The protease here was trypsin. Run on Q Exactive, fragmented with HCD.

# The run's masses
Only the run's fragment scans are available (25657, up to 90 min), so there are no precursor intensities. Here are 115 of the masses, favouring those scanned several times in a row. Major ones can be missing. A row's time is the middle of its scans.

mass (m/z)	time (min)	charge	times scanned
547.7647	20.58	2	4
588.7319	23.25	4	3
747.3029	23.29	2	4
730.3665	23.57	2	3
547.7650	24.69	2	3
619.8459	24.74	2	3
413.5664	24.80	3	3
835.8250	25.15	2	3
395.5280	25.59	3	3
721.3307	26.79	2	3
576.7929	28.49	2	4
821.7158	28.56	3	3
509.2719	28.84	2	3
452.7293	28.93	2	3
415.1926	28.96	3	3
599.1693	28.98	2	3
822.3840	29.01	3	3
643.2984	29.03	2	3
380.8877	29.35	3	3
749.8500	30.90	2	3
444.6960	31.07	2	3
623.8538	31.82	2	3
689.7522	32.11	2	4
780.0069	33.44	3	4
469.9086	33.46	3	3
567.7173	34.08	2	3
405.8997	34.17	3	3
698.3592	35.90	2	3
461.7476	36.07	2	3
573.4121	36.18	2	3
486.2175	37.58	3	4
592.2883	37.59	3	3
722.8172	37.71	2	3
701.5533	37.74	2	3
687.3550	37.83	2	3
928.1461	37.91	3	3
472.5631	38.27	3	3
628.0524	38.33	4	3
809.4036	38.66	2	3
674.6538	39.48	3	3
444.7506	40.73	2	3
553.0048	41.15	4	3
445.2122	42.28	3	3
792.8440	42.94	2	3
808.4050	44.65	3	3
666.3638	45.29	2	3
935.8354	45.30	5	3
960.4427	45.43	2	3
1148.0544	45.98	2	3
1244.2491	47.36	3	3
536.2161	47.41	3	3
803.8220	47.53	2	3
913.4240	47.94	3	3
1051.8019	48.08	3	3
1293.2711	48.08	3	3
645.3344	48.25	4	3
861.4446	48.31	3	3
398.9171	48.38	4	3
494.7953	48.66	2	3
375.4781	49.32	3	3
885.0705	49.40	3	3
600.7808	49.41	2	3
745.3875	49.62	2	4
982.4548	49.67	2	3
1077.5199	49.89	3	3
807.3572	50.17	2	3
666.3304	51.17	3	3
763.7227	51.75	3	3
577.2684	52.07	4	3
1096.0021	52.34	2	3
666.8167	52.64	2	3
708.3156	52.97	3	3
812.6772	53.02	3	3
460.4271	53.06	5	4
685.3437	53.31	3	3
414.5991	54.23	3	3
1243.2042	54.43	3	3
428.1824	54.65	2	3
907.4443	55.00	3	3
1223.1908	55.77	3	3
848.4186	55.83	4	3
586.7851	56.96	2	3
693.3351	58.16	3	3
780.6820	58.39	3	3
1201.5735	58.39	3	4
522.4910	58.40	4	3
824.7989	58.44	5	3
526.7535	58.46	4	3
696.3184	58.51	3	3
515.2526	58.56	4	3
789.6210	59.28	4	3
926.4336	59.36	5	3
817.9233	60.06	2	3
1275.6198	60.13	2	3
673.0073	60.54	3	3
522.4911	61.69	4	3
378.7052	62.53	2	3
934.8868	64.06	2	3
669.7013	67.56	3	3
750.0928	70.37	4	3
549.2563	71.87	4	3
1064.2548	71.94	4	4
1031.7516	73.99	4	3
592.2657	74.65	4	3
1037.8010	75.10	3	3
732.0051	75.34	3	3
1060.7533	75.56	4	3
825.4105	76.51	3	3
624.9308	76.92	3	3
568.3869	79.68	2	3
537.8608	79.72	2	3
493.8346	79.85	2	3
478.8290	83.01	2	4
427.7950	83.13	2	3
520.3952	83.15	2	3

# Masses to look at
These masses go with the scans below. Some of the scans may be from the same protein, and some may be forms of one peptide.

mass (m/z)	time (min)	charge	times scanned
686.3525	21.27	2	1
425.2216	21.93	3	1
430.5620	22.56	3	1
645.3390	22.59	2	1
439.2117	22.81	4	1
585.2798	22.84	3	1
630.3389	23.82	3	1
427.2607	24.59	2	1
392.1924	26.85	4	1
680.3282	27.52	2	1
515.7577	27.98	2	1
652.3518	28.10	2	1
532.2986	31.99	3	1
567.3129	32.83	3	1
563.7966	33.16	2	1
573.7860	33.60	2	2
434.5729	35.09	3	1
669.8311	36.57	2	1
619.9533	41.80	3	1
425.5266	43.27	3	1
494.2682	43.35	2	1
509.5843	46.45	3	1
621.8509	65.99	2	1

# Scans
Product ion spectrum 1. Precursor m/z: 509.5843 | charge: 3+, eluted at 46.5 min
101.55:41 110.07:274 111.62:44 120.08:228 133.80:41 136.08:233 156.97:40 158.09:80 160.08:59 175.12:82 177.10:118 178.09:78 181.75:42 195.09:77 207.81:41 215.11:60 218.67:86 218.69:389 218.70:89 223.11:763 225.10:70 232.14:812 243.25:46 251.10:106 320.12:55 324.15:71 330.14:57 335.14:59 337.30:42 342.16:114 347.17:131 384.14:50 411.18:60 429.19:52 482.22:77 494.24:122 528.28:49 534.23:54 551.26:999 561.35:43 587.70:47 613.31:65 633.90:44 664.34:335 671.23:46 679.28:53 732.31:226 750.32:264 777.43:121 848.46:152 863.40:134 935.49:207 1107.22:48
Marked peaks: y1 175.12; y2 232.14; y3 347.17; y4 494.24; y5 551.26; y6 664.34; y7 777.43; y8 848.46; y9 935.49; b2 251.10; b6 679.28; b7 750.32; b8 863.40; y1-NH3 158.09; y2-NH3 215.11; y3-NH3 330.14; y5-NH3 534.23; b7-H2O 732.31; a2 223.11; int. GH 195.09; int. HS 225.10; int. GFD 320.12; int. FGH 342.16; int. FGHS 429.19; imm(H) 110.07; imm(F) 120.08; imm(Y) 136.08
Proposed peptide: SYFGHSAIIGFDGR
Estimated confidence: firm, 99%
Other possibilities: none

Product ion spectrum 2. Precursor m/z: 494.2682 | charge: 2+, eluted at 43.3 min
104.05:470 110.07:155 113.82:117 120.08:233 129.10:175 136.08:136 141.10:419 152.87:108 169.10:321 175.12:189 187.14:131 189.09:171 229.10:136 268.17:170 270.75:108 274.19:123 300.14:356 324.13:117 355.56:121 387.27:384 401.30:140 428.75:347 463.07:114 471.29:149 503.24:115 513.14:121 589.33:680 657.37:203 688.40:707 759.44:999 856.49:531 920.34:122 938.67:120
Marked peaks: y1 175.12; y2 274.19; y3 387.27; y5 589.33; y6 688.40; y7 759.44; y8 856.49; y8++ 428.75; b2 229.10; b3 300.14; int. PA-CO 141.10; int. PA 169.10; int. PAV 268.17; imm(M) 104.05
Proposed peptide: MPAVSDLVR
Estimated confidence: firm, 99%
Other possibilities: none

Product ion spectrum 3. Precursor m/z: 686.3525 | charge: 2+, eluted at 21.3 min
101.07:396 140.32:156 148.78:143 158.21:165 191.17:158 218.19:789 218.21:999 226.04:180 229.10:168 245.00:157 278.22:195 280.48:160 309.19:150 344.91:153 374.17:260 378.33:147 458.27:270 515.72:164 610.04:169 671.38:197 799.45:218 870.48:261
Marked peaks: y4 458.27; y7 671.38; y8 799.45; y9 870.48; b4 374.17; imm(Q) 101.07
Proposed peptide: SSQAQAQGGVPVSR
Estimated confidence: good, 90%
Other possibilities: none

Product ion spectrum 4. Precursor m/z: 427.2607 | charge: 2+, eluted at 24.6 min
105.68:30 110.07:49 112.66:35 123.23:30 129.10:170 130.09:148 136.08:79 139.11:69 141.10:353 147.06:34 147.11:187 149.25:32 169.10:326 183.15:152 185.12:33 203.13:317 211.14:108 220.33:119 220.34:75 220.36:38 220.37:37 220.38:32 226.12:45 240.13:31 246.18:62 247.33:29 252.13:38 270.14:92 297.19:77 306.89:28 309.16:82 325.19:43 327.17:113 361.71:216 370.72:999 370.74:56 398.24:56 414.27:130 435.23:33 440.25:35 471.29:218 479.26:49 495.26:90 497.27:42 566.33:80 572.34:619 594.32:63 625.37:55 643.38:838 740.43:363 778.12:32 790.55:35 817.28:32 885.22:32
Marked peaks: y1 147.11; y2 246.18; y4 414.27; y5 471.29; y6 572.34; y7 643.38; y8 740.43; y8++ 370.72; b2 211.14; b5 440.25; y1-H2O 129.10; y1-NH3 130.09; y7-H2O 625.37; y8-H2O++ 361.71; a2 183.15; int. PA-CO 141.10; int. PA 169.10; int. GPA 226.12; int. PAT-H2O 252.13; int. PAT 270.14; int. GPAV 325.19; int. PATG 327.17; int. PATGPA 495.26
Proposed peptide: LPATGPAVK
Estimated confidence: firm, 99%
Other possibilities: none

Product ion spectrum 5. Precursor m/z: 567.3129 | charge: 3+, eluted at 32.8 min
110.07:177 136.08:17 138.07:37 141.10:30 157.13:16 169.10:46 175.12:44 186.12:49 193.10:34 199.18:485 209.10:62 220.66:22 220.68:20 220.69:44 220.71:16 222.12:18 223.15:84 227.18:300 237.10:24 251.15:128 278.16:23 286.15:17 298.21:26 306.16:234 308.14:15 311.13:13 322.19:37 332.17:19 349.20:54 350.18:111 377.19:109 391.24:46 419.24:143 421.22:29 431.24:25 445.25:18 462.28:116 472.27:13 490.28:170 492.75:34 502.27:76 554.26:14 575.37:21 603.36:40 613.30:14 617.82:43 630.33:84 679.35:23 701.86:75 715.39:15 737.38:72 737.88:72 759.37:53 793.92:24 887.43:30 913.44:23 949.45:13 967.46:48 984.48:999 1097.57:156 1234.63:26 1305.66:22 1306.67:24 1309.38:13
Marked peaks: y1 175.12; y3 431.24; y4 502.27; y5 630.33; y6 759.37; y7 887.43; y8 984.48; y8++ 492.75; y9 1097.57; y10 1234.63; y10++ 617.82; y11 1305.66; y12++ 701.86; y13++ 737.38; y14++ 793.92; b2 227.18; b3 298.21; b6 603.36; y2-NH3 286.15; y8-NH3 967.46; a2 199.18; a6 575.37; int. AP-CO 141.10; int. AP 169.10; int. AH 209.10; int. HL-CO 223.15; int. HL 251.15; int. PAH 306.16; int. AHL 322.19; int. APAH 377.19; int. PAHL 419.24; int. PQEQA 554.26; imm(H) 110.07; y13++ 13C 737.88; y11 13C 1306.67
Proposed peptide: ILAPAHLPQEQAQQR
Estimated confidence: firm, 99%
Other possibilities: none

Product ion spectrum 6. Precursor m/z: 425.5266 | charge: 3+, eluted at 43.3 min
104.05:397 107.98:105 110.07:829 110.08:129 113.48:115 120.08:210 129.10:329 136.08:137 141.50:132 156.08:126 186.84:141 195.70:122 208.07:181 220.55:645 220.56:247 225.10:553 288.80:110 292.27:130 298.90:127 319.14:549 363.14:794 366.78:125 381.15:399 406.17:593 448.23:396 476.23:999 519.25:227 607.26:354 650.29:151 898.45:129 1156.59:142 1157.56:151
Marked peaks: y2 319.14; y3 406.17; y4 519.25; y5 650.29; b3 381.15; b3-H2O 363.14; b4-H2O 476.23; b5-H2O 607.26; int. SH 225.10; imm(M) 104.05; imm(H) 110.07; imm(Y) 136.08
Proposed peptide: ENHLMMLSHY
Estimated confidence: firm, 99%
Other possibilities: none

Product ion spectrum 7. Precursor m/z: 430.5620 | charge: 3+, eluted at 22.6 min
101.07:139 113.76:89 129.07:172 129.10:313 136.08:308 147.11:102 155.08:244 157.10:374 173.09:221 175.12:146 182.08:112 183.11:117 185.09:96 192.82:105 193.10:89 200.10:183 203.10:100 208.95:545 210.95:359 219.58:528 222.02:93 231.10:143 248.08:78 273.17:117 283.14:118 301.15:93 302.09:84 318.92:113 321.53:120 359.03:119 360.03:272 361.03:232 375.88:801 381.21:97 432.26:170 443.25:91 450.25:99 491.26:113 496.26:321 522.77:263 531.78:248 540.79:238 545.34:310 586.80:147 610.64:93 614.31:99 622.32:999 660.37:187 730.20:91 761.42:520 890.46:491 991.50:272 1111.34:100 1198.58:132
Marked peaks: y1 175.12; y3 432.26; y4 545.34; y4++ 273.17; y5 660.37; y6 761.42; y6++ 381.21; y7 890.46; y8 991.50; y8++ 496.26; y9++ 531.78; b2 157.10; y9-H2O++ 522.77; y11-H2O++ 586.80; a2 129.10; int. GAA 200.10; int. GAAT 301.15
Proposed peptide: VGAATETDLKER
Estimated confidence: firm, 99%
Other possibilities: none

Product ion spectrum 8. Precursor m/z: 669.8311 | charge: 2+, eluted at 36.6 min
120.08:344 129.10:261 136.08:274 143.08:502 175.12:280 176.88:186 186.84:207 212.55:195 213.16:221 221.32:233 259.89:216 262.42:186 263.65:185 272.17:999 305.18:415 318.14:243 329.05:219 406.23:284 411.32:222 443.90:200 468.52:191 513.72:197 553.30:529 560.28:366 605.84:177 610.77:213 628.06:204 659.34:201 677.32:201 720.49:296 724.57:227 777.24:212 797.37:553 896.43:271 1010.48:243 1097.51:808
Marked peaks: y3 305.18; y4 406.23; y5 553.30; y7 797.37; y8 896.43; y9 1010.48; y10 1097.51; b2 143.08; y1-H2O 129.10; imm(F) 120.08
Proposed peptide: AAVSNVEDFTTGK
Estimated confidence: firm, 99%
Other possibilities: none

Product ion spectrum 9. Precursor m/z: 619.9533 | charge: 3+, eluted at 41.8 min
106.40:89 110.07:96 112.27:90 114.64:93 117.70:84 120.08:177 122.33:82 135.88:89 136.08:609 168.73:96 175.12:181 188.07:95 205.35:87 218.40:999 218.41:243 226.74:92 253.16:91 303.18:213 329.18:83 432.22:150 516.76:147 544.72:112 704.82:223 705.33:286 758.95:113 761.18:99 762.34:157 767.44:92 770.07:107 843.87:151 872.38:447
Marked peaks: y1 175.12; y2 303.18; y3 432.22; y8++ 516.76; y11++ 704.82; y12++ 762.34; y13++ 843.87; y14++ 872.38; imm(F) 120.08; imm(Y) 136.08; y11++ 13C 705.33
Proposed peptide: LGYDNFDRELSDEQR via the M+1 peak
Estimated confidence: firm, 99%
Other possibilities: none

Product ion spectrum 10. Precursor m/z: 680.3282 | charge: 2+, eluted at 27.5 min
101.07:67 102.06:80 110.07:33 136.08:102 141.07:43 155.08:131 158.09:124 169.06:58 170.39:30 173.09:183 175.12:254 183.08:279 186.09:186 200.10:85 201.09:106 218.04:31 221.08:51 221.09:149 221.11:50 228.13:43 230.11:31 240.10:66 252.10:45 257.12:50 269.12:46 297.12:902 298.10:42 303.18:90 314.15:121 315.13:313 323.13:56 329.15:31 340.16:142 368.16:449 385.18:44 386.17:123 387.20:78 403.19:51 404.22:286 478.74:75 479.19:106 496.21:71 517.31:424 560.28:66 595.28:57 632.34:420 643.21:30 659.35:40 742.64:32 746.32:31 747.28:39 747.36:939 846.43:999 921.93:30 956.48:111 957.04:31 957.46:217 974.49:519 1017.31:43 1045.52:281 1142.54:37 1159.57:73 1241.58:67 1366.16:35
Marked peaks: y1 175.12; y2 303.18; y3 404.22; y4 517.31; y5 632.34; y6 747.36; y7 846.43; y8 974.49; y9 1045.52; y10 1159.57; b2 201.09; b3 315.13; b4 386.17; y1-NH3 158.09; y3-NH3 387.20; y8-H2O 956.48; y8-NH3 957.46; y8-H2O++ 478.74; y10-NH3 1142.54; b2-H2O 183.08; b3-H2O 297.12; b3-NH3 298.10; b4-H2O 368.16; b5-H2O 496.21; b6-H2O 595.28; a1 102.06; a2 173.09; int. AN 186.09; int. AQ 200.10; int. QV 228.13; int. TQ 230.11; int. ANA 257.12; int. NAQ 314.15; int. ANAQ 385.18; imm(Q) 101.07
Proposed peptide: EANAQVDDITQR
Estimated confidence: firm, 99%
Other possibilities: none

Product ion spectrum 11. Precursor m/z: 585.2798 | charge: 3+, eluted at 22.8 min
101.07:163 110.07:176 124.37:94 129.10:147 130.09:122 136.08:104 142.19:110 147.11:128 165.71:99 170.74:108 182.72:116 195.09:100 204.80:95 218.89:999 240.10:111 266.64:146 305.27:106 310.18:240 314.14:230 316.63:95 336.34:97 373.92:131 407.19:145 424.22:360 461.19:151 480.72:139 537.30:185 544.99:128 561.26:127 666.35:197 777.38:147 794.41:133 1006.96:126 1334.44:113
Marked peaks: y1 147.11; y2 310.18; y3 424.22; y4 537.30; y5 666.35; y6 794.41; b2 195.09; b4 461.19; b10++ 480.72; y1-H2O 129.10; y1-NH3 130.09; y3-NH3 407.19; y6-NH3 777.38; b3-H2O 314.14; imm(Q) 101.07; imm(H) 110.07; imm(Y) 136.08
Proposed peptide: GHHEVGTGGQQEINYK
Estimated confidence: firm, 99%
Other possibilities: none

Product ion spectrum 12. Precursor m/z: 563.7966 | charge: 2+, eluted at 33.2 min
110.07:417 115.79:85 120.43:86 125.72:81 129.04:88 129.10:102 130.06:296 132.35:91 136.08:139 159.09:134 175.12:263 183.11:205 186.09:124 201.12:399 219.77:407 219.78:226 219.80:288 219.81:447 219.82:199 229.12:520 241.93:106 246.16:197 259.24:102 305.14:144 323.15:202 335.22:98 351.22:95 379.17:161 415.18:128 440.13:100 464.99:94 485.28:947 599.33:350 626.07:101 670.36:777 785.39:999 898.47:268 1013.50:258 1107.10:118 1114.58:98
Marked peaks: y1 175.12; y2 246.16; y5 485.28; y6 599.33; y7 670.36; y8 785.39; y9 898.47; y10 1013.50; b2 229.12; a2 201.12; int. AN 186.09; int. DIDA 415.18
Proposed peptide: LDIDANPAAAR
Estimated confidence: firm, 99%
Other possibilities: none

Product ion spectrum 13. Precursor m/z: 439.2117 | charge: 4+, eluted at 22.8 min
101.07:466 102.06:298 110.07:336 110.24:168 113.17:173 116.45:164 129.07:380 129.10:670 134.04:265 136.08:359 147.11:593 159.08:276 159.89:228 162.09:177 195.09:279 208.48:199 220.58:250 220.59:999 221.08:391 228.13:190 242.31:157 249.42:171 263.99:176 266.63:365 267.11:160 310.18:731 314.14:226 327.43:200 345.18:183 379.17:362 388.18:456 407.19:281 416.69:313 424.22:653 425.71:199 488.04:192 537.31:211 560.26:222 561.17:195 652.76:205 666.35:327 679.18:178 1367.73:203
Same neutral mass as scan 11, in a different charge state and at about the same time. Shared peaks include scan 11's b2, y1, y2, y3, y4 and y5.
Marked peaks: y1 147.11; y2 310.18; y3 424.22; y4 537.31; y5 666.35; b2 195.09; b5 560.26; b8++ 388.18; b9++ 416.69; y1-H2O 129.10; y3-NH3 407.19; b3-H2O 314.14; b8-H2O++ 379.17; int. GT 159.08; int. IN 228.13; int. HE 267.11; imm(Q) 101.07; imm(E) 102.06; imm(H) 110.07; imm(Y) 136.08
Proposed peptide: GHHEVGTGGQQEINYK
Estimated confidence: firm, 99%
Other possibilities: none

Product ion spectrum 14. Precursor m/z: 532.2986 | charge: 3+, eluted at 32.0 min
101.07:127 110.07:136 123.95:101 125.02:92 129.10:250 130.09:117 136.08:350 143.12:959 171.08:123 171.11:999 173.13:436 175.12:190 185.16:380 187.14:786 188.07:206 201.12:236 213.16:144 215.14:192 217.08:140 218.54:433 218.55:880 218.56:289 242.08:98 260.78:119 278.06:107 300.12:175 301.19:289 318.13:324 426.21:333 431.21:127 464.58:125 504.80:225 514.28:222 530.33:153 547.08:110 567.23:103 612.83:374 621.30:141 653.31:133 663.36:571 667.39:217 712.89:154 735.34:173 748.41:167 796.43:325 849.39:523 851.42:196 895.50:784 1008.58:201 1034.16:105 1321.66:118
Marked peaks: y3 301.19; y5 530.33; y6 667.39; y7 796.43; y8 895.50; y9 1008.58; y9++ 504.80; y11++ 612.83; y12++ 663.36; y13++ 712.89; y14++ 748.41; b2 171.11; y1-H2O 129.10; y1-NH3 130.09; a2 143.12; int. TSE-H2O 300.12; int. TSE 318.13; int. TSEI 431.21; imm(H) 110.07
Proposed peptide: VAVTSEIVEHTKGPK
Estimated confidence: firm, 99%
Other possibilities: none

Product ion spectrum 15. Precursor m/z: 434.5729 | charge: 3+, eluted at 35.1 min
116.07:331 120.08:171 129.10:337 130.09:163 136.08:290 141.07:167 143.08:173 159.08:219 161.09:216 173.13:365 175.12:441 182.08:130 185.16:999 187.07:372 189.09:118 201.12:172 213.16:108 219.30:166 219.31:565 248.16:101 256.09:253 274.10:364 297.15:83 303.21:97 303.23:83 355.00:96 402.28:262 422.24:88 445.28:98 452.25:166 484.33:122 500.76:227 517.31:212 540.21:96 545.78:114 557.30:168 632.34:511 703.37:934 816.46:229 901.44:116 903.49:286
Marked peaks: y1 175.12; y2 303.21; y3 402.28; y4 517.31; y5 632.34; y6 703.37; y7 816.46; y8 903.49; y8++ 452.25; b2 213.16; a2 185.16; int. GE-CO 159.08; int. SL-CO 173.13; int. GE 187.07; int. SL 201.12; int. GES-H2O 256.09; int. GES 274.10
Proposed peptide: VIGESLADDVKR
Estimated confidence: firm, 99%
Other possibilities: none

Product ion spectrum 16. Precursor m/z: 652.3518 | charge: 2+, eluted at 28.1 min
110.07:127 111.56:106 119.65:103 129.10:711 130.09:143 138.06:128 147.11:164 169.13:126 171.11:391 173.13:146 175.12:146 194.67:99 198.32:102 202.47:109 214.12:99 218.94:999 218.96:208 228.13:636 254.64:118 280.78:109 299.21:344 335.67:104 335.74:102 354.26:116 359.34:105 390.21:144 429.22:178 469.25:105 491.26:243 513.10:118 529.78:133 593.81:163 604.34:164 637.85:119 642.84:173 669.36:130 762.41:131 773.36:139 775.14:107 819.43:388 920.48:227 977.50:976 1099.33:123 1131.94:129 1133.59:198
Marked peaks: y1 175.12; y4 390.21; y5 491.26; y6 604.34; y8 762.41; y9 819.43; y10 920.48; y11 977.50; y13 1133.59; b2 171.11; b3 228.13; y12-H2O++ 529.78; y14-H2O++ 593.81
Proposed peptide: VAGVGTGGTITGTGR
Estimated confidence: firm, 99%
Other possibilities: none

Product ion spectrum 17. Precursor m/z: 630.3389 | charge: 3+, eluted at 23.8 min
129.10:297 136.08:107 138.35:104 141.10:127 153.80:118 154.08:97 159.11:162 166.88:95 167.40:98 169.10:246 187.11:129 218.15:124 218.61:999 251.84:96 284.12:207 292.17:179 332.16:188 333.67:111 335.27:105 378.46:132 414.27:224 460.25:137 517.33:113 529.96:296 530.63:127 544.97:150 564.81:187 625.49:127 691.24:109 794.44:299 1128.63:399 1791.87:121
Marked peaks: y2 218.15; y3++ 159.11; y4 414.27; y11 1128.63; y11++ 564.81; y15++ 794.44; y15+++ 529.96; b2 187.11; y1-H2O 129.10; b2-H2O 169.10; b3-H2O 284.12; int. PAY 332.16; int. PAYK 460.25; imm(Y) 136.08
Proposed peptide: VSDPAYKPSEATTKPVAK
Estimated confidence: good, 90%
Other possibilities: none

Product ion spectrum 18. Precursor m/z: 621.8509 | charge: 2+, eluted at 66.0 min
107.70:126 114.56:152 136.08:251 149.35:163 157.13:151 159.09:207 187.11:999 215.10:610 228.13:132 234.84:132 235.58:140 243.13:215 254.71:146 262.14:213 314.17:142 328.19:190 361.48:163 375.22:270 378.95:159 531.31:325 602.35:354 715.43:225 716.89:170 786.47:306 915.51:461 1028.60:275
Marked peaks: y2 262.14; y3 375.22; y5 531.31; y6 602.35; y7 715.43; y8 786.47; y9 915.51; y10 1028.60; b2 215.10; b3 328.19; a2 187.11; int. AGV 228.13; int. LE 243.13; int. LEA 314.17
Proposed peptide: DVLEALAGVIDK
Estimated confidence: firm, 99%
Other possibilities: none

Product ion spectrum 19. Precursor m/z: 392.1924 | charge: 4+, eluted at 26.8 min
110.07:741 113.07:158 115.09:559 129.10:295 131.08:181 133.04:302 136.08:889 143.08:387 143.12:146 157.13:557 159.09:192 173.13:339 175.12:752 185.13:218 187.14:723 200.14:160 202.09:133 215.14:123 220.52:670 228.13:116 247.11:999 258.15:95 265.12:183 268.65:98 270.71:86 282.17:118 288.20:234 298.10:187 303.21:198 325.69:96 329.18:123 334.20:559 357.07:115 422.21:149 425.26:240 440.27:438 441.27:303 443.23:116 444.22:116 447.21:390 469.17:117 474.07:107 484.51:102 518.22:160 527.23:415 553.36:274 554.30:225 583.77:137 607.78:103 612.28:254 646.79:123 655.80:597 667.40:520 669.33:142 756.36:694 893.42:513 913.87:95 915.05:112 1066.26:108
Marked peaks: y1 175.12; y2 288.20; y3 425.26; y4 554.30; y5 669.33; y6 756.36; y7 893.42; y7++ 447.21; y8++ 527.23; y9++ 583.77; y10++ 612.28; y11++ 655.80; b2 185.13; y4-H2O++ 268.65; y8-H2O++ 518.22; y11-H2O++ 646.79; a2 157.13; int. SGL 258.15; int. ASGL 329.18; int. HSDE 469.17; imm(H) 110.07; imm(C(cam)) 133.04
Proposed peptide: LAASGLC[Carbamidomethyl]HSDEHLR
Estimated confidence: firm, 99%
Other possibilities: none

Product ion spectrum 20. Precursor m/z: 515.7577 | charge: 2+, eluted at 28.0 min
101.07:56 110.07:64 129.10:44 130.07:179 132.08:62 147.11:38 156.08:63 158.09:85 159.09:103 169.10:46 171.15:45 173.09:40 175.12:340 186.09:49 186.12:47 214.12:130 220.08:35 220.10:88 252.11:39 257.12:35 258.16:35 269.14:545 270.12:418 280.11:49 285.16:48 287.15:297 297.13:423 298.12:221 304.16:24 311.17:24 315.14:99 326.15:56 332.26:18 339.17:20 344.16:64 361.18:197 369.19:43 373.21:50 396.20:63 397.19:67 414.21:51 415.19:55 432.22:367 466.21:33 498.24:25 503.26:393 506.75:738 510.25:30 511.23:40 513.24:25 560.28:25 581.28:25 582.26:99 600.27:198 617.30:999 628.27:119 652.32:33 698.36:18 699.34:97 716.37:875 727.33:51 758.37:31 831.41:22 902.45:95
Marked peaks: y1 175.12; y2 304.16; y3 361.18; y4 432.22; y5 503.26; y6 617.30; y7 716.37; y8 902.45; b2 315.14; b3 414.21; y1-NH3 158.09; y3-NH3 344.16; y4-NH3 415.19; y6-NH3 600.27; y7-H2O 698.36; y7-NH3 699.34; b2-H2O 297.13; b2-NH3 298.12; b3-H2O 396.20; b3-NH3 397.19; b4-H2O 510.25; b4-NH3 511.23; b5-H2O 581.28; b5-NH3 582.26; b6-H2O 652.32; a1 101.07; a2 287.15; precursor-H2O++ 506.75; int. NA 186.09; int. VN-CO 186.12; int. VN 214.12; int. NAA 257.12; int. VNA 285.16; imm(W) 159.09
Proposed peptide: QWVNAAGER
Estimated confidence: firm, 99%
Other possibilities: none

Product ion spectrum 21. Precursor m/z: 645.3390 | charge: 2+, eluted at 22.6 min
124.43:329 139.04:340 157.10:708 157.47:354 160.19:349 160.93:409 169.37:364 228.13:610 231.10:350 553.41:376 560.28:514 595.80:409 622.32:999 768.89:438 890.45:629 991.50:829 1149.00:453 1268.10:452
Same neutral mass as scan 7, at another charge and at about the same time. The peaks in common include that scan's b2, y7 and y8.
Marked peaks: y7 890.45; y8 991.50; y11++ 595.80; b2 157.10; b3 228.13
Proposed peptide: VGAATETDLKER
Estimated confidence: good, 90%
Other possibilities: none

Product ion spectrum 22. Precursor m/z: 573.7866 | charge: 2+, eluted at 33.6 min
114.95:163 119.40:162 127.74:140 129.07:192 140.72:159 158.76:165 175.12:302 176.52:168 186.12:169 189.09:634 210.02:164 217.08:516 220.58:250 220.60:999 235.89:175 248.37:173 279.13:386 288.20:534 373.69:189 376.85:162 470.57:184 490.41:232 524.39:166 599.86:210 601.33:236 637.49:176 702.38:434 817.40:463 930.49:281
Marked peaks: y1 175.12; y2 288.20; y5 601.33; y6 702.38; y7 817.40; y8 930.49; b2 217.08; a2 189.09
Proposed peptide: SELDTPTDLR
Estimated confidence: firm, 99%
Other possibilities: none

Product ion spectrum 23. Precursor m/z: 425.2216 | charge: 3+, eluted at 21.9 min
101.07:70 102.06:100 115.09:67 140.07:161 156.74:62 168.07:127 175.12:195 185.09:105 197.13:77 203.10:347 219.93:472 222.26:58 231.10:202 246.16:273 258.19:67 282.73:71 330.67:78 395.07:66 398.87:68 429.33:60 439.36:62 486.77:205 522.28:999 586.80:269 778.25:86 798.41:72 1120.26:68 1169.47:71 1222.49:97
Marked peaks: y1 175.12; y2 246.16; y5++ 330.67; y8++ 486.77; y9++ 522.28; y10++ 586.80; b2 231.10; a2 203.10; imm(Q) 101.07; imm(E) 102.06
Proposed peptide: TEAAQIREEAR
Estimated confidence: firm, 99%
Other possibilities: none

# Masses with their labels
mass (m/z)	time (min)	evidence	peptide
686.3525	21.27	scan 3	SSQAQAQGGVPVSR
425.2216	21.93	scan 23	TEAAQIREEAR
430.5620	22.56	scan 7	VGAATETDLKER
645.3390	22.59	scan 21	VGAATETDLKER
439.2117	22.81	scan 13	GHHEVGTGGQQEINYK
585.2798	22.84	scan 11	GHHEVGTGGQQEINYK
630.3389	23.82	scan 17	VSDPAYKPSEATTKPVAK
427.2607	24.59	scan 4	LPATGPAVK
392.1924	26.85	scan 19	LAASGLC[Carbamidomethyl]HSDEHLR
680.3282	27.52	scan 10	EANAQVDDITQR
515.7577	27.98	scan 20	QWVNAAGER
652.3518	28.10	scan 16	VAGVGTGGTITGTGR
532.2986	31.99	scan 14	VAVTSEIVEHTKGPK
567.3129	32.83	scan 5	ILAPAHLPQEQAQQR
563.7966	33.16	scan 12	LDIDANPAAAR
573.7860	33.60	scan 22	SELDTPTDLR
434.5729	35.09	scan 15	VIGESLADDVKR
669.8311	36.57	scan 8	AAVSNVEDFTTGK
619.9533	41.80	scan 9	LGYDNFDRELSDEQR via the M+1 peak
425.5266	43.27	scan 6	ENHLMMLSHY
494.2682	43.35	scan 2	MPAVSDLVR
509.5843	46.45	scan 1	SYFGHSAIIGFDGR
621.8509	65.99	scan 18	DVLEALAGVIDK